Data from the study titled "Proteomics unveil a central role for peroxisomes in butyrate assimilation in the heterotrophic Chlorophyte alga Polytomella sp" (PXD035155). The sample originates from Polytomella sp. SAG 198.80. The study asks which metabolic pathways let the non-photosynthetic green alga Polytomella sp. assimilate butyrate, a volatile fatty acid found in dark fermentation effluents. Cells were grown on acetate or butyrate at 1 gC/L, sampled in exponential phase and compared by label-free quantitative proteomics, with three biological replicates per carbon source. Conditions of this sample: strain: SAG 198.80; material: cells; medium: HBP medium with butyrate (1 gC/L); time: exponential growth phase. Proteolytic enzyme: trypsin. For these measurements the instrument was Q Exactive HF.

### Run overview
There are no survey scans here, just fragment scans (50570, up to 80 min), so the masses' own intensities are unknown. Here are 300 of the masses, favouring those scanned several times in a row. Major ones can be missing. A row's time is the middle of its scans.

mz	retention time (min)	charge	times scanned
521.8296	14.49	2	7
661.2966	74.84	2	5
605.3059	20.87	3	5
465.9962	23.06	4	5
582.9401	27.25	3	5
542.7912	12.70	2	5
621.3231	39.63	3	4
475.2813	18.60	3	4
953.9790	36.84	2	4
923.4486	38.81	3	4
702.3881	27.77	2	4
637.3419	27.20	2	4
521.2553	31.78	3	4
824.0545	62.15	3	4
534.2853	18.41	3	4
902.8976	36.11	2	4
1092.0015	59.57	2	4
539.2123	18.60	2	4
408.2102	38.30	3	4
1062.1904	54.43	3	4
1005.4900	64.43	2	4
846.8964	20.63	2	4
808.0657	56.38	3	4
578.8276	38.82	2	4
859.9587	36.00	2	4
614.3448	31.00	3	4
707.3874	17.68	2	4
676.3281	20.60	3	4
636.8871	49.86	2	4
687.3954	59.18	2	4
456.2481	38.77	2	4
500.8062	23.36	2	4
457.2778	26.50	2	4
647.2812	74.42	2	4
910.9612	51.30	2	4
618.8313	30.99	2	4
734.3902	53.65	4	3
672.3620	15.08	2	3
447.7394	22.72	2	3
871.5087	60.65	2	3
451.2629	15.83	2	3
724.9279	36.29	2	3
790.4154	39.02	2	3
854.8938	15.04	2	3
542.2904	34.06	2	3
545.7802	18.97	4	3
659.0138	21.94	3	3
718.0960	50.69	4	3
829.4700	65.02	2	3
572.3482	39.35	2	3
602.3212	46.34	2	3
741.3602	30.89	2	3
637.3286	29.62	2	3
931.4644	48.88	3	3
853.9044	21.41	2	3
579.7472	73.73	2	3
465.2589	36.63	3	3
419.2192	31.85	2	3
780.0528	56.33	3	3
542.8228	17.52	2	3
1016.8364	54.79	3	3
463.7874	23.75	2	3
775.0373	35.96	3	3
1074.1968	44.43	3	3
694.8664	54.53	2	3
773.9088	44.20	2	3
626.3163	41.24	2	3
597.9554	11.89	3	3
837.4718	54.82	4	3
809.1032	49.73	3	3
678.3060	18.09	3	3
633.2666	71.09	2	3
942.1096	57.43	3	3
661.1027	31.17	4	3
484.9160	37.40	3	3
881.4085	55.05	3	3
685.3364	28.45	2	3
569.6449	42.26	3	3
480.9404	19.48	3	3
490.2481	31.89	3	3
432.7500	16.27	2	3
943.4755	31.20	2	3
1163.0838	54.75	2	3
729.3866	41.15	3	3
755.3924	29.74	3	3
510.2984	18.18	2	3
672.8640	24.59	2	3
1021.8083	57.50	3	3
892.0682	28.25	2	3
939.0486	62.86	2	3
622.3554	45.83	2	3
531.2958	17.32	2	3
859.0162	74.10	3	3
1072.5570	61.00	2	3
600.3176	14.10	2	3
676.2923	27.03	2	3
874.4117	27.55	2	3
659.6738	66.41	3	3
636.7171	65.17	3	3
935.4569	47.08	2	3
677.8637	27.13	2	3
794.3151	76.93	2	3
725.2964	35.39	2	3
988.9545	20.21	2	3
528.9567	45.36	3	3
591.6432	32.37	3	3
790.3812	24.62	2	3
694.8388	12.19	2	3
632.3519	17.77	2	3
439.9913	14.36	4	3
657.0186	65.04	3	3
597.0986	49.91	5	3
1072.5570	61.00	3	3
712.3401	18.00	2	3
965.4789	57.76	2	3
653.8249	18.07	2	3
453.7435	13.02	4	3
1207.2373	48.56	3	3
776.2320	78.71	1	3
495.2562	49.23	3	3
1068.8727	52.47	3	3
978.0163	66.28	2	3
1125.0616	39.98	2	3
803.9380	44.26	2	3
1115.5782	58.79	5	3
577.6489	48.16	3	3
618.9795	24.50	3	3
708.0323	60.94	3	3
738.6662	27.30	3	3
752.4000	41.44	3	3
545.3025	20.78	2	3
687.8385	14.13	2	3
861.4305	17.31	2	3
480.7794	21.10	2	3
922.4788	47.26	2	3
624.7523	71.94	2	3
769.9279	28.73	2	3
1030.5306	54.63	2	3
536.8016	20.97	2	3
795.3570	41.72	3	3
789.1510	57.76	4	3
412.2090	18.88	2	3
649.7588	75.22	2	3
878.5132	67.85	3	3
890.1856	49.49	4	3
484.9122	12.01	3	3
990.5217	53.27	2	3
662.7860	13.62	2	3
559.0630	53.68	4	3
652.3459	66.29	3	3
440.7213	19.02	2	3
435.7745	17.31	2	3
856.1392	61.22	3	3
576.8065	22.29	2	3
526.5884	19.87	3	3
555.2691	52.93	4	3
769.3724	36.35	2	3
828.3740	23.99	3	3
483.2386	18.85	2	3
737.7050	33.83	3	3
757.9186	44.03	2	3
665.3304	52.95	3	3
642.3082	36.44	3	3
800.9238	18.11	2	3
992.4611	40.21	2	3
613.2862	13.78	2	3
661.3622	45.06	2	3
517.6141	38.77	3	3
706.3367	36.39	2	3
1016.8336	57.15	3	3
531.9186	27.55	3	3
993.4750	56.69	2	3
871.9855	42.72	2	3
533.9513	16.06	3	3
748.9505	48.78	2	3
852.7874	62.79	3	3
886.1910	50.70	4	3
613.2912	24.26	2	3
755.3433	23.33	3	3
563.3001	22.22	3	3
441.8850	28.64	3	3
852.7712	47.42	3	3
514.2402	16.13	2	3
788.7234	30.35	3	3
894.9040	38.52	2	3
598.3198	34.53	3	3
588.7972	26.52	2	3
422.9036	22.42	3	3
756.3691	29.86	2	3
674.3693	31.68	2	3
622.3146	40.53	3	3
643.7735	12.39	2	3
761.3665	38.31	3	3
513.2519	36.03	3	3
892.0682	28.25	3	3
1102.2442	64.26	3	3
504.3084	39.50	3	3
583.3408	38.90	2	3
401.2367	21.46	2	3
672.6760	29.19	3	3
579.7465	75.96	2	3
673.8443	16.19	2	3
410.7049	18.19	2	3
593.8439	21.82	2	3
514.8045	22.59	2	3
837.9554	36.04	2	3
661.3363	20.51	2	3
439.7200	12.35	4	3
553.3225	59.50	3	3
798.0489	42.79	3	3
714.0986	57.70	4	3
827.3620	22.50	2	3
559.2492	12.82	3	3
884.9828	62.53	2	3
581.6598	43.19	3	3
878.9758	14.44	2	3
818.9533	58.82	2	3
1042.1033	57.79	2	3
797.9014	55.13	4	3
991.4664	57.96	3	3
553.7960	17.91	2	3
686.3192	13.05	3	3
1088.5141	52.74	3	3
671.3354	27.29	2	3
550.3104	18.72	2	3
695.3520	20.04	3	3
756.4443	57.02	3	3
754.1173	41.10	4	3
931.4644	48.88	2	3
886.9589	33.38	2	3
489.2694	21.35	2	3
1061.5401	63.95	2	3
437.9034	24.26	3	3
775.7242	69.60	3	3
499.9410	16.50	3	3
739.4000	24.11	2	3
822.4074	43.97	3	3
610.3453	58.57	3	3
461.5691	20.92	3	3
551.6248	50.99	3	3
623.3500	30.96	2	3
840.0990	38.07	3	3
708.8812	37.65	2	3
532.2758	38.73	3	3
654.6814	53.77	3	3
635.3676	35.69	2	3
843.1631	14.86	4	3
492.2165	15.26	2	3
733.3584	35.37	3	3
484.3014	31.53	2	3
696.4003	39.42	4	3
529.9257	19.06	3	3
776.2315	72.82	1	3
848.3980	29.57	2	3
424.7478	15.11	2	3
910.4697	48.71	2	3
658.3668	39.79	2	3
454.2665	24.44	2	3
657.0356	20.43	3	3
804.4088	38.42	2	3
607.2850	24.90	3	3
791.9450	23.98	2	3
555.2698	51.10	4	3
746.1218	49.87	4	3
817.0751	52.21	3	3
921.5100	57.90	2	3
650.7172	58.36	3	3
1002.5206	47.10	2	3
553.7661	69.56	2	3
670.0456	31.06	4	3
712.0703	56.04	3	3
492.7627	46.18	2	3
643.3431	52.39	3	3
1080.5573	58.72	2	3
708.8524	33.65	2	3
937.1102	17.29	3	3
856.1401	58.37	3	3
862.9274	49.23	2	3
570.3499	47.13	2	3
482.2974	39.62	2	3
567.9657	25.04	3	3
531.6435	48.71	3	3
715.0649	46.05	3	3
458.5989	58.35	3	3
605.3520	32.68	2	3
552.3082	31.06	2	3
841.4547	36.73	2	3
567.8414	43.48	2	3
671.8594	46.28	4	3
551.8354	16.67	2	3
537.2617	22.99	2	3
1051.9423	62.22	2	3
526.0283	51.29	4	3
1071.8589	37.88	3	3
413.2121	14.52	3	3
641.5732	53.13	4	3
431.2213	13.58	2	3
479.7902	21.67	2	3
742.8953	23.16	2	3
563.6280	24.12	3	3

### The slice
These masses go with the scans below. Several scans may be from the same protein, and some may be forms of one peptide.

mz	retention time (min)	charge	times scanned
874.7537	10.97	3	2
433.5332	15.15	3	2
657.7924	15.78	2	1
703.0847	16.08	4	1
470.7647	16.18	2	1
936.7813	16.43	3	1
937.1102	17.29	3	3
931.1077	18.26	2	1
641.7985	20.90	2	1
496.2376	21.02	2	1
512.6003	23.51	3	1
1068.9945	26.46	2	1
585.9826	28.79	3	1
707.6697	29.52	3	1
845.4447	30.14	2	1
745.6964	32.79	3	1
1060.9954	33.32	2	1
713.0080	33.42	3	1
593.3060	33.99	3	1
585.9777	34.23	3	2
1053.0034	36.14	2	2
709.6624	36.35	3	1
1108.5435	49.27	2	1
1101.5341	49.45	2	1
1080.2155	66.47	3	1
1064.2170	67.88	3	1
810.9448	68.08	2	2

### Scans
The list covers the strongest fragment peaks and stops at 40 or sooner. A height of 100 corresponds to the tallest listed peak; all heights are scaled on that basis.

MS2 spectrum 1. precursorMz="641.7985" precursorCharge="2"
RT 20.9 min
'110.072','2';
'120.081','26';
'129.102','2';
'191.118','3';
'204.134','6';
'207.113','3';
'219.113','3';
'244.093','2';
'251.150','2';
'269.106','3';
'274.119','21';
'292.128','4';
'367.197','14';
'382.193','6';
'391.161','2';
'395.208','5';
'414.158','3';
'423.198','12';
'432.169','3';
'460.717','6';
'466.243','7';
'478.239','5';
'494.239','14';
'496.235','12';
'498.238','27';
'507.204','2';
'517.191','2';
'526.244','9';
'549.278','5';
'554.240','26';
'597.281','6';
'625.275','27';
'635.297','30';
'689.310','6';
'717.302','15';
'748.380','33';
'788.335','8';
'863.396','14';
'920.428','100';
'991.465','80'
Peak annotations:
110.072 → imm(H)
120.081 → imm(F)
129.102 → y1-H2O
191.118 → internal FA-CO
204.134 → y2
219.113 → internal FA
244.093 → internal AGD
251.150 → internal LH
269.106 → internal HM
274.119 → b3-H2O
292.128 → b3
367.197 → y3
382.193 → internal LHM
391.161 → internal FAGD
423.198 → y7-H2O^2
432.169 → internal HMY
460.717 → y8^2
496.235 → y9^2
498.238 → y4
635.297 → y5
748.380 → y6
920.428 → y8
991.465 → y9
Candidate: GSFAGDLHMYGK
Estimated probability: 0.99
Protein: methylmalonate-semialdehyde dehydrogenase (CoA acylating) (PPAR00522_LOCUS416, A0A7S0UIT6, Polytomella parva)

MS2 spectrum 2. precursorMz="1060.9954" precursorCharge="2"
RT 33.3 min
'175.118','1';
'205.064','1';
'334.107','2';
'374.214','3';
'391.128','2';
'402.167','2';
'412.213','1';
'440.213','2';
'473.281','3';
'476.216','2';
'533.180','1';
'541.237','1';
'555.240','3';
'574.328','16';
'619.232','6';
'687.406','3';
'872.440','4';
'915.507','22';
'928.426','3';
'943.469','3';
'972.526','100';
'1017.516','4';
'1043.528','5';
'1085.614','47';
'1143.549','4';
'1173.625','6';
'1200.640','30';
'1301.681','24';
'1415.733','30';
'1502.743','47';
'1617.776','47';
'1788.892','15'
Peak annotations:
175.118 → y1
205.064 → b2
334.107 → b3
374.214 → y3
391.128 → b4
440.213 → b5-CH4SO
473.281 → y4
555.240 → b6-CH4SO
574.328 → y5
619.232 → b6
687.406 → y6
915.507 → y8
972.526 → y9
1085.614 → y10
1200.640 → y11
1301.681 → y12
1415.733 → y13
1502.743 → y14
1617.776 → y15
Candidate: M[Oxidation]GEGLDSNTDIGPMITVQAR
Estimated probability: 0.99
Protein: methylmalonate-semialdehyde dehydrogenase (CoA acylating) (PPAR00522_LOCUS416, A0A7S0UIT6, Polytomella parva)

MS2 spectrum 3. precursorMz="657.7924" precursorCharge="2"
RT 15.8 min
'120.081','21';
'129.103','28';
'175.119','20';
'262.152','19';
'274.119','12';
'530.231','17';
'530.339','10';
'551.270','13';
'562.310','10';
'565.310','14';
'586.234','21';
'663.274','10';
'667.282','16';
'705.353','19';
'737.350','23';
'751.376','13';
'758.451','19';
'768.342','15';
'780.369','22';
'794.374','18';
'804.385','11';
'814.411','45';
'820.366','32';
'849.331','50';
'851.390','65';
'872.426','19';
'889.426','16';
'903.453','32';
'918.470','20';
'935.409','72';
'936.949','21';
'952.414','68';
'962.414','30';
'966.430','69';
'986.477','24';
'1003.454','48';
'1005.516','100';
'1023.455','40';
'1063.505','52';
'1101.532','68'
Peak annotations:
120.081 → imm(F)
129.103 → y1-H2O
274.119 → b3-H2O
530.231 → y4
667.282 → y5
780.369 → y6
952.414 → y8
1023.455 → y9
Candidate: GSFAGDLHM[Dioxidation]YGK
Estimated probability: 0.40
Protein: methylmalonate-semialdehyde dehydrogenase (CoA acylating) (PPAR00522_LOCUS416, A0A7S0UIT6, Polytomella parva), if the peptide is right

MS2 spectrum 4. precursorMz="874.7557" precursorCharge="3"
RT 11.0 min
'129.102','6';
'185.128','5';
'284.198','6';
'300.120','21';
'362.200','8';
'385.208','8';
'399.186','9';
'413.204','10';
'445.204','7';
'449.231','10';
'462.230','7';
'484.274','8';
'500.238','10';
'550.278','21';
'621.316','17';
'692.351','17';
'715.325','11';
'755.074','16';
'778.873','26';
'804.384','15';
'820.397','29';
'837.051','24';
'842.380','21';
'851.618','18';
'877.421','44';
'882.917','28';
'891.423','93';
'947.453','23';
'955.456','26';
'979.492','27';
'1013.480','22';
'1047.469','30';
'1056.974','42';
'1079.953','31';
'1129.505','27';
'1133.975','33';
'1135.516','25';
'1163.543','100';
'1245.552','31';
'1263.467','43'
Peak annotations:
129.102 → y1-H2O
362.200 → y3
399.186 → b4
449.231 → y4
550.278 → y5
621.316 → y6
692.351 → y7
778.873 → y17^2
820.397 → y9
877.421 → y10
882.917 → y19-NH3^2
891.423 → y19^2
955.456 → y21^2
1047.469 → y23-NH3^2
1163.543 → y14
Candidate: VPSDLSNGAPQHQQGGATGGAAATSNTK
Estimated probability: 0.90
Protein: methylmalonate-semialdehyde dehydrogenase (CoA acylating) (PPAR00522_LOCUS416, A0A7S0UIT6, Polytomella parva)

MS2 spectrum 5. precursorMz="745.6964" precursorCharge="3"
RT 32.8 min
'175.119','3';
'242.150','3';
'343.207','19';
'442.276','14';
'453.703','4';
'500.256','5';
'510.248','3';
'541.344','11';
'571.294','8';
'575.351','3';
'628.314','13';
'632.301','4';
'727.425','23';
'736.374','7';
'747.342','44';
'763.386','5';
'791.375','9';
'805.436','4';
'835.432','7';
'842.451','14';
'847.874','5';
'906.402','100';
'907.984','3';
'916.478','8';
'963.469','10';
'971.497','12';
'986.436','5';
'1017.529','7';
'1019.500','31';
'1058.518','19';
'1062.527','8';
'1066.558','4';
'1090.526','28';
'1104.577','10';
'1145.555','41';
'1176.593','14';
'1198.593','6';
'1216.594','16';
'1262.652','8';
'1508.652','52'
Peak annotations:
175.119 → y1
343.207 → y3
442.276 → y4
453.703 → b10^2
500.256 → b6
510.248 → b11^2
541.344 → y5
571.294 → b7
628.314 → b8
727.425 → y6
763.386 → a9
791.375 → b9
842.451 → y7
847.874 → b17^2
906.402 → b10
971.497 → y8
1058.518 → y9
1062.527 → a12
1090.526 → b12
1145.555 → y10
1198.593 → y11-H2O
1216.594 → y11
1508.652 → b16
Candidate: RGSAGAAGYDLASSEDWVVPAR
Estimated probability: 0.99
Protein: Deoxyuridine 5'-triphosphate nucleotidohydrolase (PPAR00522_LOCUS9159, A0A7S0V2X7, Polytomella parva)

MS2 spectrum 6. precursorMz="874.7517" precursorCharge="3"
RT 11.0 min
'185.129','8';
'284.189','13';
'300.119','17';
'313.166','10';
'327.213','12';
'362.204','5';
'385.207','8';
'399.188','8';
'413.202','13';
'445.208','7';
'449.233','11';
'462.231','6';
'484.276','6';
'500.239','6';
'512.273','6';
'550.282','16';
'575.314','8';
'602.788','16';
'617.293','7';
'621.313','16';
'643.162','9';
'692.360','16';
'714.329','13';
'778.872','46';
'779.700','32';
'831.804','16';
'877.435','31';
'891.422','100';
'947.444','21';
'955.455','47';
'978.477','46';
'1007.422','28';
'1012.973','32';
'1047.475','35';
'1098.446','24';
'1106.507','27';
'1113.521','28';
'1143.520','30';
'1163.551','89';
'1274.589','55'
The same precursor as scan 4 and at about the same time. The peaks in common include that scan's y5, y6, y7, y10, y14, y17^2, y19^2 and y21^2.
Peak annotations:
300.119 → internal PSD
362.204 → y3
399.188 → b4
413.202 → internal PSDL
449.233 → y4
484.276 → a5
512.273 → b5
550.282 → y5
621.313 → y6
692.360 → y7
778.872 → y17^2
877.435 → y10
891.422 → y19^2
955.455 → y21^2
978.477 → y11
1047.475 → y23-NH3^2
1163.551 → y14
1274.589 → y15-NH3
Candidate: VPSDLSNGAPQHQQGGATGGAAATSNTK
Estimated probability: 0.90
Protein: methylmalonate-semialdehyde dehydrogenase (CoA acylating) (PPAR00522_LOCUS416, A0A7S0UIT6, Polytomella parva)

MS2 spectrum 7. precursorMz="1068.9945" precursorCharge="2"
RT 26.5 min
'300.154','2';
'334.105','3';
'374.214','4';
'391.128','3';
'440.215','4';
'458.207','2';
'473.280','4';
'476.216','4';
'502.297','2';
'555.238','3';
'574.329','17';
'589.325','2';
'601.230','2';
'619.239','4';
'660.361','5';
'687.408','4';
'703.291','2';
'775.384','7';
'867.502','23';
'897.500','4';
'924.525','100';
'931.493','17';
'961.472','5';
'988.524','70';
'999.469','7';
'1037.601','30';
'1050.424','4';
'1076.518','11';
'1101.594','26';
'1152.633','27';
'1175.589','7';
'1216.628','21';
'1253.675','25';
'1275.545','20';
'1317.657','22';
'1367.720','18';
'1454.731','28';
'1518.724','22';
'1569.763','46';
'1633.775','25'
Relative to scan 2, the neutral mass is about 16.00 Da heavier. Recurring here: scan 2's b3, b4, b6, y3, y4, y5 and y6. Moved by the same mass: scan 2's y8 to 931.493, y9 to 988.524, y10 to 1101.594, y11 to 1216.628, y12 to 1317.657.
Peak annotations:
300.154 → internal EGL
334.105 → b3
374.214 → y3
391.128 → b4
440.215 → b5-CH4SO
473.280 → y4
555.238 → b6-CH4SO
574.329 → y5
601.230 → b6-H2O
619.239 → b6
687.408 → y6
867.502 → y8-CH4SO
924.525 → y9-CH4SO
931.493 → y8
988.524 → y9
1037.601 → y10-CH4SO
1101.594 → y10
1152.633 → y11-CH4SO
1216.628 → y11
1253.675 → y12-CH4SO
1317.657 → y12
1367.720 → y13-CH4SO
1518.724 → y14
1633.775 → y15
Candidate: M[Oxidation]GEGLDSNTDIGPM[Oxidation]ITVQAR
Estimated probability: 0.99
Protein: methylmalonate-semialdehyde dehydrogenase (CoA acylating) (PPAR00522_LOCUS416, A0A7S0UIT6, Polytomella parva)

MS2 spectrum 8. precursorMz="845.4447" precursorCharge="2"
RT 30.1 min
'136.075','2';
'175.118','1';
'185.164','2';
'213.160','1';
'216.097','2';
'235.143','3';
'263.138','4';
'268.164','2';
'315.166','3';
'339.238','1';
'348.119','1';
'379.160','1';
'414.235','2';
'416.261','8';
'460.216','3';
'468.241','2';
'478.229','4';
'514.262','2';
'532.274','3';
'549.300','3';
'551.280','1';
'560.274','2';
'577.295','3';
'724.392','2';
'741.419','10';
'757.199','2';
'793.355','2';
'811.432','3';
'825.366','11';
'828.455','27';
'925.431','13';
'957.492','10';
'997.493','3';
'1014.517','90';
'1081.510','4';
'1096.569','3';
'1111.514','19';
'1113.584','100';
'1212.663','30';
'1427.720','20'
Peak annotations: none
Candidate: no reliable match

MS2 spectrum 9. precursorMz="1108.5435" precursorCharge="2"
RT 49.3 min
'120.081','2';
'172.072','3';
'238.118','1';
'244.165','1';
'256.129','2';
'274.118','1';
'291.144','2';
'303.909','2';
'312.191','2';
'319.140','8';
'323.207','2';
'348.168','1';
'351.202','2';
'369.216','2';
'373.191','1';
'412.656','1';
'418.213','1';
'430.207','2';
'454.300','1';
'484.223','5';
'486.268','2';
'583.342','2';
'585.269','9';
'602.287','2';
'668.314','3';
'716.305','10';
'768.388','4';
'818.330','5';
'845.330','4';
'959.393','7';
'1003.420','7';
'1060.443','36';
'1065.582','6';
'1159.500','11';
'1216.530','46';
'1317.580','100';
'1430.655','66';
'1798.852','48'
Peak annotations:
120.081 → imm(F)
172.072 → b2
238.118 → internal GPT-H2O
256.129 → internal GPT
291.144 → a3
312.191 → internal PTI
319.140 → b3
418.213 → b4
484.223 → y3
583.342 → internal PTIITG
585.269 → y4
716.305 → y5
959.393 → y7
1060.443 → y8
1159.500 → y9
1216.530 → y10
1317.580 → y11
1430.655 → y12
1798.852 → y16
Candidate: GNFVGPTIITGVTNEMTC[Propionamide]YK
Estimated probability: 0.75
Protein: methylmalonate-semialdehyde dehydrogenase (CoA acylating) (PPAR00522_LOCUS416, A0A7S0UIT6, Polytomella parva), if the peptide is right

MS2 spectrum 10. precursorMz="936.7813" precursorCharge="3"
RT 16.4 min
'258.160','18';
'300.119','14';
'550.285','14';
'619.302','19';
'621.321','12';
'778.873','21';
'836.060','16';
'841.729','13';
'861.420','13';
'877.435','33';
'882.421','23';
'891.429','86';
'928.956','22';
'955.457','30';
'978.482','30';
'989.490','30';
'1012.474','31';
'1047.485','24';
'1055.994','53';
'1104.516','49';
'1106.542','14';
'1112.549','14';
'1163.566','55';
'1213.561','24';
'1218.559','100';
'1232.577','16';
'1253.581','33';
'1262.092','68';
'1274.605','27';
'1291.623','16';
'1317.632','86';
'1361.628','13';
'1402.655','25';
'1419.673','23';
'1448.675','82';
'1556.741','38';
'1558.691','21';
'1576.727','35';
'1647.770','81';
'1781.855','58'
Compared with scan 4, this peptide measures about 186.08 Da heavier. Shared peaks include that scan's y5, y6, y10, y14, y17^2, y19^2 and y21^2.
Peak annotations:
258.160 → a2
300.119 → internal PSD
550.285 → y5
621.321 → y6
778.873 → y17^2
841.729 → y27^3
877.435 → y10
882.421 → y19-H2O^2
891.429 → y19^2
955.457 → y21^2
978.482 → y11
1012.474 → y22^2
1047.485 → y23-NH3^2
1055.994 → y23^2
1106.542 → y13
1112.549 → y24^2
1163.566 → y14
1213.561 → y26^2
1253.581 → y27-NH3^2
1262.092 → y27^2
1274.605 → y15-NH3
1291.623 → y15
1402.655 → y16-NH3
1419.673 → y16
1556.741 → y17
1781.855 → y19
Candidate: WVPSDLSNGAPQHQQGGATGGAAATSNTK
Estimated probability: 0.99
Protein: methylmalonate-semialdehyde dehydrogenase (CoA acylating) (PPAR00522_LOCUS416, A0A7S0UIT6, Polytomella parva)

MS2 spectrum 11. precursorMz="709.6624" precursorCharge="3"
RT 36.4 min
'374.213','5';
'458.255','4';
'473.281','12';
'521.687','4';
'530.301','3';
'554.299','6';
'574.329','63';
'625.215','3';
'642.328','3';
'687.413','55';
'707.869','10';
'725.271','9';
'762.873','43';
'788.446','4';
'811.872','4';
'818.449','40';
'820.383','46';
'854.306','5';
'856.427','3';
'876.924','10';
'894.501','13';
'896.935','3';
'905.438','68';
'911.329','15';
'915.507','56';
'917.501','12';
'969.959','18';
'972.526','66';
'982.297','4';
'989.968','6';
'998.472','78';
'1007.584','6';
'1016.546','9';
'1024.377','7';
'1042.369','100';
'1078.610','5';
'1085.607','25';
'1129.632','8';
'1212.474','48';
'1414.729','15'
Compared with scan 2, the neutral mass is about 5.99 Da heavier. Recurring here: scan 2's y3, y4, y5, y6, y8, y9 and y10.
Peak annotations:
374.213 → y3
458.255 → y8^2
473.281 → y4
574.329 → y5
687.413 → y6
762.873 → y14^2
811.872 → y15-NH3^2
818.449 → y7
820.383 → y15^2
876.924 → y16^2
905.438 → y17^2
915.507 → y8
969.959 → y18^2
972.526 → y9
998.472 → y19^2
1042.369 → b10
1085.607 → y10
1212.474 → b12
Candidate: MGEGLDSNTDIGPMITVQAR and a sodium ion in place of a proton (+21.982 Da), position not fixed by the fragments
Estimated probability: 0.90
Protein: methylmalonate-semialdehyde dehydrogenase (CoA acylating) (PPAR00522_LOCUS416, A0A7S0UIT6, Polytomella parva)

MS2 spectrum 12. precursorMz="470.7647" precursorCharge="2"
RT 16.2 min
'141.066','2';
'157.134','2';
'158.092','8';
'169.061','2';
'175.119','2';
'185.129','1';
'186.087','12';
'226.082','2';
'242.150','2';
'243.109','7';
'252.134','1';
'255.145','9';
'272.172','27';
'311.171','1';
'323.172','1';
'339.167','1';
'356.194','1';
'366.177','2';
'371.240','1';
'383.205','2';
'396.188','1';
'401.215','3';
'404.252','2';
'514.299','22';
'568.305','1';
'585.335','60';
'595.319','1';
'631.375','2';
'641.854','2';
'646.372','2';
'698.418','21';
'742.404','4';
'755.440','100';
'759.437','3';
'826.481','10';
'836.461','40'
Peak annotations:
157.134 → internal LA-CO
158.092 → a2
169.061 → b2-NH3
175.119 → y1
185.129 → internal LA
186.087 → b2
226.082 → b3-NH3
242.150 → internal AGL
243.109 → b3
255.145 → y2-NH3
272.172 → y2
339.167 → b4-NH3
356.194 → b4
383.205 → y3-H2O
401.215 → y3
514.299 → y4
568.305 → y5-NH3
585.335 → y5
698.418 → y6
755.440 → y7
826.481 → y8
Candidate: NAGLALEPR
Estimated probability: 0.99
Protein: methylmalonate-semialdehyde dehydrogenase (CoA acylating) (PPAR00522_LOCUS416, A0A7S0UIT6, Polytomella parva)

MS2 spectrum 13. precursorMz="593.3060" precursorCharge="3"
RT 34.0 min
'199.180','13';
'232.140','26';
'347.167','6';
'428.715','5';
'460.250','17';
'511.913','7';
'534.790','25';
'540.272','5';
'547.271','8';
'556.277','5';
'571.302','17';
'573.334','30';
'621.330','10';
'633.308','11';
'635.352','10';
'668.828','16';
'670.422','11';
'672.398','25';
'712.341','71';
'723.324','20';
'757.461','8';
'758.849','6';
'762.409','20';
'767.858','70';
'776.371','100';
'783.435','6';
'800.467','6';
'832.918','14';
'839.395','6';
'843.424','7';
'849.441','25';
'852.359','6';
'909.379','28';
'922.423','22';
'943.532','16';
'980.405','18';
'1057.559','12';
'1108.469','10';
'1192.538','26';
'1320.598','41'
Peak annotations:
199.180 → a2
232.140 → y2
347.167 → y3
460.250 → y4
573.334 → y5
633.308 → y12^2
668.828 → y13^2
672.398 → y6
712.341 → y14^2
767.858 → y15-NH3^2
776.371 → y15^2
783.435 → y7-NH3
800.467 → y7
832.918 → y16^2
1057.559 → y10
Candidate: LIQSAADEGAQVILDGR and a sodium ion in place of a proton (+21.982 Da), position not fixed by the fragments
Estimated probability: 0.90
Protein: methylmalonate-semialdehyde dehydrogenase (CoA acylating) (PPAR00522_LOCUS416, A0A7S0UIT6, Polytomella parva)

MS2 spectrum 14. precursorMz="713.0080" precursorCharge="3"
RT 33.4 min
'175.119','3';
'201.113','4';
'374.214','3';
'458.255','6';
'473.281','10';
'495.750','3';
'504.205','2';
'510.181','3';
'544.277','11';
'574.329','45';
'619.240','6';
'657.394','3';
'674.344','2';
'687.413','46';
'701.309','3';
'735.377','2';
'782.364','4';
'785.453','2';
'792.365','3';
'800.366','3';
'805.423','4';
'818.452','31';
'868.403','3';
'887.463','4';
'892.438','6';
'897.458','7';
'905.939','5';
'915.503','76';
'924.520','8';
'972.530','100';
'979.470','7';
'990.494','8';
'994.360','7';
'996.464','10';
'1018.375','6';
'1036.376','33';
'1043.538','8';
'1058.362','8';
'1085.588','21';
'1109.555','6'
Same neutral mass as scan 7, at another charge, but 7 min later. The peaks in common include that scan's b6, y3, y4, y5 and y6.
Peak annotations:
175.119 → y1
374.214 → y3
473.281 → y4
504.205 → b5
574.329 → y5
619.240 → b6
687.413 → y6
924.520 → y9-CH4SO
1018.375 → b10-H2O
1036.376 → b10
Candidate: M[Oxidation]GEGLDSNTDIGPM[Oxidation]ITVQAR
Estimated probability: 0.85
Protein: methylmalonate-semialdehyde dehydrogenase (CoA acylating) (PPAR00522_LOCUS416, A0A7S0UIT6, Polytomella parva)

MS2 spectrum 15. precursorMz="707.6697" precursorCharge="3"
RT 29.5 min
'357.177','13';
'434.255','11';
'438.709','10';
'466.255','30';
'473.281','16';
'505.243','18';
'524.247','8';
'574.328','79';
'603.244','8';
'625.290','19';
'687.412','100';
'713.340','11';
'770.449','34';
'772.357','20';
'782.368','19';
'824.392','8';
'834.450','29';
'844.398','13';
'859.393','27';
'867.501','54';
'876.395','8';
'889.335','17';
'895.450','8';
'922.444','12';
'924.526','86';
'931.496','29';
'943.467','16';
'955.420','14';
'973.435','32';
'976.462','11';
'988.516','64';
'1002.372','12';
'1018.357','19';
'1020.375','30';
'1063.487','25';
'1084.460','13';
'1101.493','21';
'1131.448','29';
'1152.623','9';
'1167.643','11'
Same neutral mass as scan 2, in a different charge state, but 4 min earlier. A modification may sit on another residue here, which would move the fragments between the two sites. Shared peaks include scan 2's y4, y5 and y6.
Peak annotations:
357.177 → internal GEGL
434.255 → y8-CH4SO^2
466.255 → y8^2
473.281 → y4
574.328 → y5
603.244 → b6
687.412 → y6
770.449 → y7-CH4SO
834.450 → y7
867.501 → y8-CH4SO
924.526 → y9-CH4SO
931.496 → y8
988.516 → y9
1002.372 → b10-H2O
1020.375 → b10
Candidate: MGEGLDSNTDIGPM[Oxidation]ITVQAR
Estimated probability: 0.90
Protein: methylmalonate-semialdehyde dehydrogenase (CoA acylating) (PPAR00522_LOCUS416, A0A7S0UIT6, Polytomella parva)

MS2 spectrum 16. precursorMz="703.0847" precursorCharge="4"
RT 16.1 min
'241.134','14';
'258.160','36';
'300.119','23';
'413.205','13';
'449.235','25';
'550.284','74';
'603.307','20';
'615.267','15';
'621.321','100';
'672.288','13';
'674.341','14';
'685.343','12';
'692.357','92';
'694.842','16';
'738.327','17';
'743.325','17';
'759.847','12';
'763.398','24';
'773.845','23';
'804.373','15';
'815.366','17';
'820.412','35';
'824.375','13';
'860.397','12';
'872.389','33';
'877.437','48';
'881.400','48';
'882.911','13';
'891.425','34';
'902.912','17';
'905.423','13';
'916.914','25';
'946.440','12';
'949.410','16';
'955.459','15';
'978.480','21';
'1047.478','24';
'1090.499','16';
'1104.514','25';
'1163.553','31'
Compared with scan 10, this peptide measures about 0.99 Da heavier. Recurring here: scan 10's y5, y6, y10, y11, y14, y19^2 and y21^2.
Peak annotations:
258.160 → a2
300.119 → internal PSD
413.205 → internal PSDL
449.235 → y4
550.284 → y5
603.307 → y6-H2O
621.321 → y6
674.341 → y7-H2O
692.357 → y7
759.847 → b14^2
763.398 → y8
815.366 → b15-NH3^2
820.412 → y9
860.397 → y10-NH3
872.389 → b17-NH3^2
877.437 → y10
882.911 → y19-NH3^2
891.425 → y19^2
946.440 → y21-H2O^2
955.459 → y21^2
978.480 → y11
1047.478 → y23-H2O^2
1104.514 → y24-NH3^2
1163.553 → y14
Candidate: WVPSDLSN[Deamidated]GAPQHQQGGATGGAAATSNTK
Estimated probability: 0.80
Lower-ranked matches: WVPSDLSNGAPQHQQGGATGGAAATSNTK as its M+1 isotope (prob. 0.10)
Deamidation and a 13C precursor both add about 1 Da.
Protein: methylmalonate-semialdehyde dehydrogenase (CoA acylating) (PPAR00522_LOCUS416, A0A7S0UIT6, Polytomella parva)

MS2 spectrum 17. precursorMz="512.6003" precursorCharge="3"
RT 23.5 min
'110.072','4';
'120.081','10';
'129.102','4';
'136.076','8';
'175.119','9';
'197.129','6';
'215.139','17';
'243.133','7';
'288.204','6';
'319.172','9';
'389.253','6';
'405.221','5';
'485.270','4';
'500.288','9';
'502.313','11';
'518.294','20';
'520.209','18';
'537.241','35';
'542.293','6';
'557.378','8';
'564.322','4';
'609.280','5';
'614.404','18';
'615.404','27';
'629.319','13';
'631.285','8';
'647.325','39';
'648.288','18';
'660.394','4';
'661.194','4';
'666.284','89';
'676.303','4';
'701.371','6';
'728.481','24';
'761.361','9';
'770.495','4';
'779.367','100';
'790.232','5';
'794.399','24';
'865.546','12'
Peak annotations:
110.072 → imm(H)
120.081 → imm(F)
175.119 → y1
288.204 → y2
389.253 → y3
500.288 → y4-H2O
518.294 → y4
629.319 → y5-H2O
794.399 → y6
Candidate: KIHFSEFEETLR
Estimated probability: 0.99
Protein: Deoxyuridine 5'-triphosphate nucleotidohydrolase (PPAR00522_LOCUS9159, A0A7S0V2X7, Polytomella parva)

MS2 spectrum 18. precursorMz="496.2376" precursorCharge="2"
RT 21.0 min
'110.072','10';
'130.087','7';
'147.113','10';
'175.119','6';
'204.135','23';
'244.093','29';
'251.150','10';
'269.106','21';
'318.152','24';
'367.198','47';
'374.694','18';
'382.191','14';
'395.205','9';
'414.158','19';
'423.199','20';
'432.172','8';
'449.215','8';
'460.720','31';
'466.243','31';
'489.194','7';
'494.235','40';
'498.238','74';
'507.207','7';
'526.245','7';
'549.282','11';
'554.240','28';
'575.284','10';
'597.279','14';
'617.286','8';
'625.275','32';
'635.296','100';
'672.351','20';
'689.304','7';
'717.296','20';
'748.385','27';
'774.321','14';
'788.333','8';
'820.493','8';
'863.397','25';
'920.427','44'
Against scan 1, this peptide measures about 291.12 Da lighter. Shared peaks include scan 1's y2, y3, y4, y5, y6, y8 and y8^2.
Peak annotations:
110.072 → imm(H)
130.087 → y1-NH3
147.113 → y1
204.135 → y2
244.093 → b3
251.150 → internal LH
269.106 → internal HM
318.152 → y5^2
367.198 → y3
374.694 → y6^2
382.191 → internal LHM
423.199 → y7-H2O^2
432.172 → internal HMY
460.720 → y8^2
466.243 → a5
489.194 → internal HMYG
494.235 → b5
498.238 → y4
597.279 → a6
625.275 → b6
635.296 → y5
748.385 → y6
788.333 → b7
863.397 → y7
920.427 → y8
Candidate: AGDLHMYGK
Estimated probability: 0.99
Protein: methylmalonate-semialdehyde dehydrogenase (CoA acylating) (PPAR00522_LOCUS416, A0A7S0UIT6, Polytomella parva)

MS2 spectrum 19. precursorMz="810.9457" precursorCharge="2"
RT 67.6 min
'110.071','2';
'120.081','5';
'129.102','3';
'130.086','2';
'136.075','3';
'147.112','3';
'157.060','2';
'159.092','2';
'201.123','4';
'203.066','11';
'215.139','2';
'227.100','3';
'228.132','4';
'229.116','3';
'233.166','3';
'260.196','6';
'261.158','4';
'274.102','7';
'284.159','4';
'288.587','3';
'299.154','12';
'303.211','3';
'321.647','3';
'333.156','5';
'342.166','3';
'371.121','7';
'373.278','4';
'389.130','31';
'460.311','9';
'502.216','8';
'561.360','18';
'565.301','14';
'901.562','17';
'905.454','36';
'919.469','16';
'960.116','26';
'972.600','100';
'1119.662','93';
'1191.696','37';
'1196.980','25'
Peak annotations:
120.081 → imm(F)
129.102 → y1-H2O
130.086 → y1-NH3
147.112 → y1
201.123 → internal SL
203.066 → b2
215.139 → internal IT
228.132 → internal NL
229.116 → internal DL
233.166 → internal LF-CO
260.196 → y2
261.158 → internal LF
274.102 → b3
333.156 → internal FAN
371.121 → b4-H2O
373.278 → y3
389.130 → b4
460.311 → y4
502.216 → b5
561.360 → y5
901.562 → y8
972.600 → y9
1119.662 → y10
Candidate: SDADLFANLITSLIK
Estimated probability: 0.99
Protein: Uncharacterized protein (PPAR00522_LOCUS14578, A0A7S0V5B5, Polytomella parva)

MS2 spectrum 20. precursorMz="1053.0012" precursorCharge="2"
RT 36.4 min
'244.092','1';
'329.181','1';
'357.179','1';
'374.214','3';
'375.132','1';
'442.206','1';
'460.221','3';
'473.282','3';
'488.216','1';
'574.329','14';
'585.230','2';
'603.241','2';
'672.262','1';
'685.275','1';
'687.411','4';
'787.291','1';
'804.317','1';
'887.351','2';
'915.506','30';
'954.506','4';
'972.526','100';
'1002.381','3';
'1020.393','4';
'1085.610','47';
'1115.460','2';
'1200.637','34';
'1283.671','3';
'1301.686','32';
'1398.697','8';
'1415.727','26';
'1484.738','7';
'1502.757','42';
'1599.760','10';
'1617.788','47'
Relative to scan 2, the neutral mass is about 15.99 Da lighter. Recurring here: scan 2's y8, y9, y10, y11, y12, y13, y14 and y15. Moved by the same mass: that scan's b4 to 375.132, b6 to 603.241.
Peak annotations:
244.092 → internal GEG
329.181 → internal TVQ
374.214 → y3
375.132 → b4
460.221 → a5
473.282 → y4
488.216 → b5
574.329 → y5
585.230 → b6-H2O
603.241 → b6
672.262 → b7-H2O
687.411 → y6
787.291 → b8-NH3
804.317 → b8
887.351 → b9-H2O
915.506 → y8
972.526 → y9
1002.381 → b10-H2O
1020.393 → b10
1085.610 → y10
1115.460 → b11-H2O
1200.637 → y11
1283.671 → y12-H2O
1301.686 → y12
1398.697 → y13-NH3
1415.727 → y13
1484.738 → y14-H2O
1502.757 → y14
1617.788 → y15
Candidate: MGEGLDSNTDIGPMITVQAR
Estimated probability: 0.99
Protein: methylmalonate-semialdehyde dehydrogenase (CoA acylating) (PPAR00522_LOCUS416, A0A7S0UIT6, Polytomella parva)

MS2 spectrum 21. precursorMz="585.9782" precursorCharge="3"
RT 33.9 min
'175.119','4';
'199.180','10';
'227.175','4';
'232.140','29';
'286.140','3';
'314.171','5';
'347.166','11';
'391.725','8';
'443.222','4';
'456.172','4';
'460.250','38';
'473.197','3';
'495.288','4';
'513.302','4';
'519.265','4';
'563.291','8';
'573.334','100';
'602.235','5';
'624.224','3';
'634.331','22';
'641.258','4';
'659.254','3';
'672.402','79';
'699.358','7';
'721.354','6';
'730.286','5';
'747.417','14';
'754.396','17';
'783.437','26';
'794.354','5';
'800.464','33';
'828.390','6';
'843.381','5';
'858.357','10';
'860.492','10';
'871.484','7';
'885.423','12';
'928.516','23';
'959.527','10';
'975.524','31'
Relative to scan 13, the neutral mass is about 21.98 Da lighter. The peaks in common include that scan's y2, y3, y4, y5, y6 and y7.
Peak annotations:
175.119 → y1
199.180 → a2
227.175 → b2
232.140 → y2
286.140 → internal LDG
347.166 → y3
391.725 → y7-H2O^2
443.222 → y4-NH3
460.250 → y4
495.288 → b5-H2O
513.302 → b5
573.334 → y5
672.402 → y6
783.437 → y7-NH3
800.464 → y7
885.423 → b9
928.516 → y9
Candidate: LIQSAADEGAQVILDGR
Estimated probability: 0.99
Protein: methylmalonate-semialdehyde dehydrogenase (CoA acylating) (PPAR00522_LOCUS416, A0A7S0UIT6, Polytomella parva)

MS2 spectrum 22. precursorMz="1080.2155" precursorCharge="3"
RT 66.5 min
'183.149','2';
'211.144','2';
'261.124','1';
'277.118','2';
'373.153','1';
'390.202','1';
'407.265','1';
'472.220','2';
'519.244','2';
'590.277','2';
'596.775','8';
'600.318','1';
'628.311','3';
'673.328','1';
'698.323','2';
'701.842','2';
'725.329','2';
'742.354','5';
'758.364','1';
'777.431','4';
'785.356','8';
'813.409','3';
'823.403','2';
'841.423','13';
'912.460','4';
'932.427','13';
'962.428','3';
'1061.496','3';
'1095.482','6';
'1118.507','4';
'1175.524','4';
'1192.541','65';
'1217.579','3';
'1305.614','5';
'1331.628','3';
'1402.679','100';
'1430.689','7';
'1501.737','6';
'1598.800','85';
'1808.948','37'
Peak annotations:
183.149 → internal PI-CO
211.144 → internal PI
261.124 → internal PY
277.118 → b2
373.153 → internal PAGM[Oxidation]
390.202 → b3
407.265 → internal VPIP
472.220 → internal PAGM[Oxidation]V
519.244 → b4
590.277 → b5
596.775 → y9^2
698.323 → y5
701.842 → y11^2
758.364 → b7
785.356 → y6
932.427 → y7
962.428 → b9
1061.496 → b10
1095.482 → y8
1118.507 → b11
1175.524 → y9-NH3
1192.541 → y9
1217.579 → b12
1305.614 → y10
1331.628 → b13
1402.679 → y11
1430.689 → b14
1501.737 → y12
1598.800 → y13
1808.948 → y15
Candidate: FELEAPAGM[Oxidation]VGVNVPIPVPLPYFSFTGW[Dioxidation]R
Estimated probability: 0.85
Protein: methylmalonate-semialdehyde dehydrogenase (CoA acylating) (PPAR00522_LOCUS416, A0A7S0UIT6, Polytomella parva)

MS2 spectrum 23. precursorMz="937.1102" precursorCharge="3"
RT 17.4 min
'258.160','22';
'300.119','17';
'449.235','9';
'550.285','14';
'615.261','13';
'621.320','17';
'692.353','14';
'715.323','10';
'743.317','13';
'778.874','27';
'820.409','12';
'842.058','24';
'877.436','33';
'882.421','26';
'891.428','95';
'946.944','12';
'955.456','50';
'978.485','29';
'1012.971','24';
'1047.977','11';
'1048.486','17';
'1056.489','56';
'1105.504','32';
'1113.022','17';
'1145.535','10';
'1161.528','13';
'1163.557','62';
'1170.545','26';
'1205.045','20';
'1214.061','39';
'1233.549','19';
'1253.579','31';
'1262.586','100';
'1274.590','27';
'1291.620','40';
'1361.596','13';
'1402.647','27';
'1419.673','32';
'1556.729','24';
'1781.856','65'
Relative to scan 10, the neutral mass is about 0.99 Da heavier. Shared peaks include scan 10's y14, y15, y16, y17, y17^2, y19, y19^2 and y21^2. Shifted by that mass, divided by the ion's charge: scan 10's y22^2 to 1012.971, y23^2 to 1056.489, y24^2 to 1113.022, y26^2 to 1214.061, y27^2 to 1262.586.
Peak annotations:
258.160 → a2
300.119 → internal PSD
449.235 → y4
550.285 → y5
615.261 → internal PSDLSN[Deamidated]
621.320 → y6
692.353 → y7
778.874 → y17^2
820.409 → y9
842.058 → y27^3
877.436 → y10
882.421 → y19-H2O^2
891.428 → y19^2
946.944 → y21-NH3^2
955.456 → y21^2
978.485 → y11
1012.971 → y22^2
1047.977 → y23-NH3^2
1048.486 → y23-NH3^2+i
1056.489 → y23^2
1113.022 → y24^2
1161.528 → y25-H2O^2
1163.557 → y14
1170.545 → y25^2
1205.045 → y26-H2O^2
1214.061 → y26^2
1253.579 → b12
1262.586 → y27^2
1274.590 → y15-NH3
1291.620 → y15
1402.647 → y16-NH3
1419.673 → y16
1556.729 → y17
1781.856 → y19
Candidate: WVPSDLSN[Deamidated]GAPQHQQGGATGGAAATSNTK
Estimated probability: 0.99
Protein: methylmalonate-semialdehyde dehydrogenase (CoA acylating) (PPAR00522_LOCUS416, A0A7S0UIT6, Polytomella parva)

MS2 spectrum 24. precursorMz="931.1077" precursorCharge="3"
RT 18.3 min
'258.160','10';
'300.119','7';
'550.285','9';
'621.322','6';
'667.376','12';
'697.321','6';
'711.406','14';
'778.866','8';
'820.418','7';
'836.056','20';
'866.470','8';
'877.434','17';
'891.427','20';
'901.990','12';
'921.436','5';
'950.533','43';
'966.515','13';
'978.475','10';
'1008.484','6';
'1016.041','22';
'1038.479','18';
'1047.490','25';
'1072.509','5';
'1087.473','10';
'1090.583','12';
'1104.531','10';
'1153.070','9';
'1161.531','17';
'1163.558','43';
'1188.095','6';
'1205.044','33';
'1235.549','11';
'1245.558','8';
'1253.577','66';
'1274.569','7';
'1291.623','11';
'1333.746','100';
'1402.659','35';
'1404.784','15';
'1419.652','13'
Peak annotations:
258.160 → a2
300.119 → internal PSD
550.285 → y5
621.322 → y6
778.866 → y17^2
820.418 → y9
836.056 → y27^3
877.434 → y10
891.427 → y19^2
978.475 → y11
1038.479 → y23-H2O^2
1047.490 → y23^2
1161.531 → y25^2
1163.558 → y14
1205.044 → y26^2
1235.549 → b12
1253.577 → y27^2
1291.623 → y15
1402.659 → y16-NH3
Candidate: WVPSDLSN[Ammonia-loss]GAPQHQQGGATGGAAATSNTK
Estimated probability: 0.35
Protein: methylmalonate-semialdehyde dehydrogenase (CoA acylating) (PPAR00522_LOCUS416, A0A7S0UIT6, Polytomella parva), if the peptide is right

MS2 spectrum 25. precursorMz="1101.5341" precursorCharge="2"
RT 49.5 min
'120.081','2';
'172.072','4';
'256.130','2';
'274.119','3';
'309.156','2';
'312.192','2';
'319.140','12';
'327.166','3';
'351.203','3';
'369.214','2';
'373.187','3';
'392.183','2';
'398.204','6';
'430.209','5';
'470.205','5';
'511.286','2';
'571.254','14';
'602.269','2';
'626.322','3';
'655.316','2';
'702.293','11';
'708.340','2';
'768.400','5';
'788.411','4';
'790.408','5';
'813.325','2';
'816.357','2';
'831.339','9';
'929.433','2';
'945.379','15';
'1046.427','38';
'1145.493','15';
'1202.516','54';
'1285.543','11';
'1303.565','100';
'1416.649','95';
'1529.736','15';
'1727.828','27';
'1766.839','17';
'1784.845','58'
Peak annotations:
120.081 → imm(F)
172.072 → b2
256.130 → internal GPT
312.192 → internal PTI
319.140 → b3
369.214 → internal GPTI
470.205 → y3
571.254 → y4
655.316 → b7-H2O
702.293 → y5
768.400 → b8-H2O
813.325 → y6-H2O
831.339 → y6
945.379 → y7
1046.427 → y8
1145.493 → y9
1202.516 → y10
1285.543 → y11-H2O
1303.565 → y11
1416.649 → y12
1529.736 → y13
1727.828 → y15
1766.839 → y16-H2O
1784.845 → y16
Candidate: GNFVGPTIITGVTNEMTC[Carbamidomethyl]YK
Estimated probability: 0.99
Protein: methylmalonate-semialdehyde dehydrogenase (CoA acylating) (PPAR00522_LOCUS416, A0A7S0UIT6, Polytomella parva)

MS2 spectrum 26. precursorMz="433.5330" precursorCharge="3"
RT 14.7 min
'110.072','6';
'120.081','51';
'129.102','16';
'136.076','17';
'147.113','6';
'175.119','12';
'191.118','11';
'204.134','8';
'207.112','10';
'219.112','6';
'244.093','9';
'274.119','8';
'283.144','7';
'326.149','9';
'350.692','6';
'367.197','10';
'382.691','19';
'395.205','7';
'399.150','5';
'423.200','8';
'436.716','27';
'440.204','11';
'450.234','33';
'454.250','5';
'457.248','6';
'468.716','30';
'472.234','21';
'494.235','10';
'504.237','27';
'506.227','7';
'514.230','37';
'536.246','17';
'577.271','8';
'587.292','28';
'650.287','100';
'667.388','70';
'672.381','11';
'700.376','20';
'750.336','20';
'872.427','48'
Compared with scan 1, this peptide measures about 15.99 Da heavier. Recurring here: scan 1's y2 and y3. Moved by the same mass, divided by the ion's charge: scan 1's y4 to 514.230, y8^2 to 468.716, y9^2 to 504.237.
Peak annotations:
110.072 → imm(H)
120.081 → imm(F)
129.102 → y1-H2O
136.076 → imm(Y)
147.113 → y1
204.134 → y2
244.093 → internal AGD
274.119 → b3-H2O
326.149 → y5^2
350.692 → y6-CH4SO^2
367.197 → y3
382.691 → y6^2
423.200 → internal GDLH
436.716 → y8-CH4SO^2
440.204 → y7^2
450.234 → y4-CH4SO
468.716 → y8^2
472.234 → y9-CH4SO^2
504.237 → y9^2
514.230 → y4
587.292 → y5-CH4SO
700.376 → y6-CH4SO
872.427 → y8-CH4SO
Candidate: GSFAGDLHM[Oxidation]YGK
Estimated probability: 0.99
Protein: methylmalonate-semialdehyde dehydrogenase (CoA acylating) (PPAR00522_LOCUS416, A0A7S0UIT6, Polytomella parva)

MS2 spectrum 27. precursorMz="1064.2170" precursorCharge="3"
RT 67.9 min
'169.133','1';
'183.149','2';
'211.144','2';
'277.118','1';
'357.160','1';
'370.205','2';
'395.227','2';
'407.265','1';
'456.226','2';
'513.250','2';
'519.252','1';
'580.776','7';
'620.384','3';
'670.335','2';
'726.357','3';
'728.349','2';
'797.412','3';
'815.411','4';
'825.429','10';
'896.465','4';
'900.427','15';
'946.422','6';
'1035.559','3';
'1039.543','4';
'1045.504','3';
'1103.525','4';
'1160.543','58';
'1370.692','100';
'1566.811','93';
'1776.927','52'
Peak annotations:
183.149 → internal PI-CO
211.144 → internal PI
277.118 → b2
357.160 → internal PAGM
370.205 → internal VGVN
407.265 → internal VPIP
456.226 → internal PAGMV
513.250 → internal PAGMVG
519.252 → b4
580.776 → y9^2
900.427 → y7
946.422 → b9
1045.504 → b10
1160.543 → y9
1370.692 → y11
1566.811 → y13
1776.927 → y15
Candidate: FELEAPAGMVGVNVPIPVPLPYFSFTGWR
Estimated probability: 0.90
Protein: methylmalonate-semialdehyde dehydrogenase (CoA acylating) (PPAR00522_LOCUS416, A0A7S0UIT6, Polytomella parva)

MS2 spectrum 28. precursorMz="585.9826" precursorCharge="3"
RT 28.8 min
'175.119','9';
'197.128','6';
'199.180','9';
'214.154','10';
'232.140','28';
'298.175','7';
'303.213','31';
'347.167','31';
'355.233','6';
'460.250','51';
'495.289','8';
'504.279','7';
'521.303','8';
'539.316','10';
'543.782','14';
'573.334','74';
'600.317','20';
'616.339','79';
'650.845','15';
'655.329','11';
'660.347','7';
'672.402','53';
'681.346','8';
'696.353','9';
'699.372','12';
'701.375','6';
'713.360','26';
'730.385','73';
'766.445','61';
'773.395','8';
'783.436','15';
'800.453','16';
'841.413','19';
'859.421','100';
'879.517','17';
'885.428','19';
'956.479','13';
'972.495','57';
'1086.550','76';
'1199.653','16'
The same precursor as scan 21, but 5 min earlier. The peaks in common include scan 21's b9, y1, y2, y3, y4, y5, y6 and y7.
Peak annotations:
175.119 → y1
199.180 → a2
232.140 → y2
347.167 → y3
355.233 → b3
460.250 → y4
495.289 → b5-H2O
573.334 → y5
672.402 → y6
699.372 → b7
783.436 → y7-NH3
800.453 → y7
885.428 → b9
Candidate: LIQSAADEGAQVILDGR
Estimated probability: 0.99
Protein: methylmalonate-semialdehyde dehydrogenase (CoA acylating) (PPAR00522_LOCUS416, A0A7S0UIT6, Polytomella parva)
Likely also present: QLLTTLNIENPTDKR/3 at m/z 585.99, with y2 303.213, y5 616.339, y6 730.385, y7 859.421, y9 1086.550

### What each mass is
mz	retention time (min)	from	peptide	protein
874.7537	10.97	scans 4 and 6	VPSDLSNGAPQHQQGGATGGAAATSNTK	methylmalonate-semialdehyde dehydrogenase (CoA acylating) (A0A7S0UIT6)
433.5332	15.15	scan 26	GSFAGDLHM[Oxidation]YGK	methylmalonate-semialdehyde dehydrogenase (CoA acylating) (A0A7S0UIT6)
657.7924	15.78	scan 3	GSFAGDLHM[Dioxidation]YGK (only a guess)	methylmalonate-semialdehyde dehydrogenase (CoA acylating) (A0A7S0UIT6), if the peptide is right
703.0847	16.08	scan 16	WVPSDLSN[Deamidated]GAPQHQQGGATGGAAATSNTK (uncertain)	methylmalonate-semialdehyde dehydrogenase (CoA acylating) (A0A7S0UIT6)
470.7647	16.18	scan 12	NAGLALEPR	methylmalonate-semialdehyde dehydrogenase (CoA acylating) (A0A7S0UIT6)
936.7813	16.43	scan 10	WVPSDLSNGAPQHQQGGATGGAAATSNTK	methylmalonate-semialdehyde dehydrogenase (CoA acylating) (A0A7S0UIT6)
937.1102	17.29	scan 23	WVPSDLSN[Deamidated]GAPQHQQGGATGGAAATSNTK	methylmalonate-semialdehyde dehydrogenase (CoA acylating) (A0A7S0UIT6)
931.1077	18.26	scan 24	WVPSDLSN[Ammonia-loss]GAPQHQQGGATGGAAATSNTK (only a guess)	methylmalonate-semialdehyde dehydrogenase (CoA acylating) (A0A7S0UIT6), if the peptide is right
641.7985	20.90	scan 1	GSFAGDLHMYGK	methylmalonate-semialdehyde dehydrogenase (CoA acylating) (A0A7S0UIT6)
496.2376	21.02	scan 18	AGDLHMYGK	methylmalonate-semialdehyde dehydrogenase (CoA acylating) (A0A7S0UIT6)
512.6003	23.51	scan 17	KIHFSEFEETLR	Deoxyuridine 5'-triphosphate nucleotidohydrolase (A0A7S0V2X7)
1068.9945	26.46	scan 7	M[Oxidation]GEGLDSNTDIGPM[Oxidation]ITVQAR	methylmalonate-semialdehyde dehydrogenase (CoA acylating) (A0A7S0UIT6)
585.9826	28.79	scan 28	LIQSAADEGAQVILDGR	methylmalonate-semialdehyde dehydrogenase (CoA acylating) (A0A7S0UIT6)
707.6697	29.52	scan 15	MGEGLDSNTDIGPM[Oxidation]ITVQAR	methylmalonate-semialdehyde dehydrogenase (CoA acylating) (A0A7S0UIT6)
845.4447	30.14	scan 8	unlabelled	-
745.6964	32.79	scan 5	RGSAGAAGYDLASSEDWVVPAR	Deoxyuridine 5'-triphosphate nucleotidohydrolase (A0A7S0V2X7)
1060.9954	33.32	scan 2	M[Oxidation]GEGLDSNTDIGPMITVQAR	methylmalonate-semialdehyde dehydrogenase (CoA acylating) (A0A7S0UIT6)
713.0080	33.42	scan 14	M[Oxidation]GEGLDSNTDIGPM[Oxidation]ITVQAR	methylmalonate-semialdehyde dehydrogenase (CoA acylating) (A0A7S0UIT6)
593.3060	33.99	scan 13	LIQSAADEGAQVILDGR, carrying a sodium ion in place of a proton (+21.982 Da) at an undetermined site	methylmalonate-semialdehyde dehydrogenase (CoA acylating) (A0A7S0UIT6)
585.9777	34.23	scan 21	LIQSAADEGAQVILDGR	methylmalonate-semialdehyde dehydrogenase (CoA acylating) (A0A7S0UIT6)
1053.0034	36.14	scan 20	MGEGLDSNTDIGPMITVQAR	methylmalonate-semialdehyde dehydrogenase (CoA acylating) (A0A7S0UIT6)
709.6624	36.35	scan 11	MGEGLDSNTDIGPMITVQAR plus a sodium ion in place of a proton (+21.982 Da), site not determined	methylmalonate-semialdehyde dehydrogenase (CoA acylating) (A0A7S0UIT6)
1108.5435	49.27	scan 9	GNFVGPTIITGVTNEMTC[Propionamide]YK (uncertain)	methylmalonate-semialdehyde dehydrogenase (CoA acylating) (A0A7S0UIT6), if the peptide is right
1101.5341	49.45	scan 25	GNFVGPTIITGVTNEMTC[Carbamidomethyl]YK	methylmalonate-semialdehyde dehydrogenase (CoA acylating) (A0A7S0UIT6)
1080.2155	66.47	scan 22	FELEAPAGM[Oxidation]VGVNVPIPVPLPYFSFTGW[Dioxidation]R	methylmalonate-semialdehyde dehydrogenase (CoA acylating) (A0A7S0UIT6)
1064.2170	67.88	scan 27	FELEAPAGMVGVNVPIPVPLPYFSFTGWR	methylmalonate-semialdehyde dehydrogenase (CoA acylating) (A0A7S0UIT6)
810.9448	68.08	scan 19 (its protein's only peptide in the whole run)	SDADLFANLITSLIK	Uncharacterized protein (A0A7S0V5B5) (rests on one peptide)

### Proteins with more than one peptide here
- Scans 1, 2, 4, 6, 7, 10, 11, 12, 13, 14, 15, 16, 18, 20, 21, 22, 23, 25, 26, 27 and 28: 9 peptides of methylmalonate-semialdehyde dehydrogenase (CoA acylating) (PPAR00522_LOCUS416, A0A7S0UIT6, Polytomella parva). These scans cover residues 355-374, 380-405, 409-428, 473-513 and 529-557 of its 574 residues. Scans 3, 9 and 24 may belong here too.
- Scans 5 and 17: 2 peptides of Deoxyuridine 5'-triphosphate nucleotidohydrolase (PPAR00522_LOCUS9159, A0A7S0V2X7, Polytomella parva). These scans cover residues 62-73 and 86-107 of its 209 residues.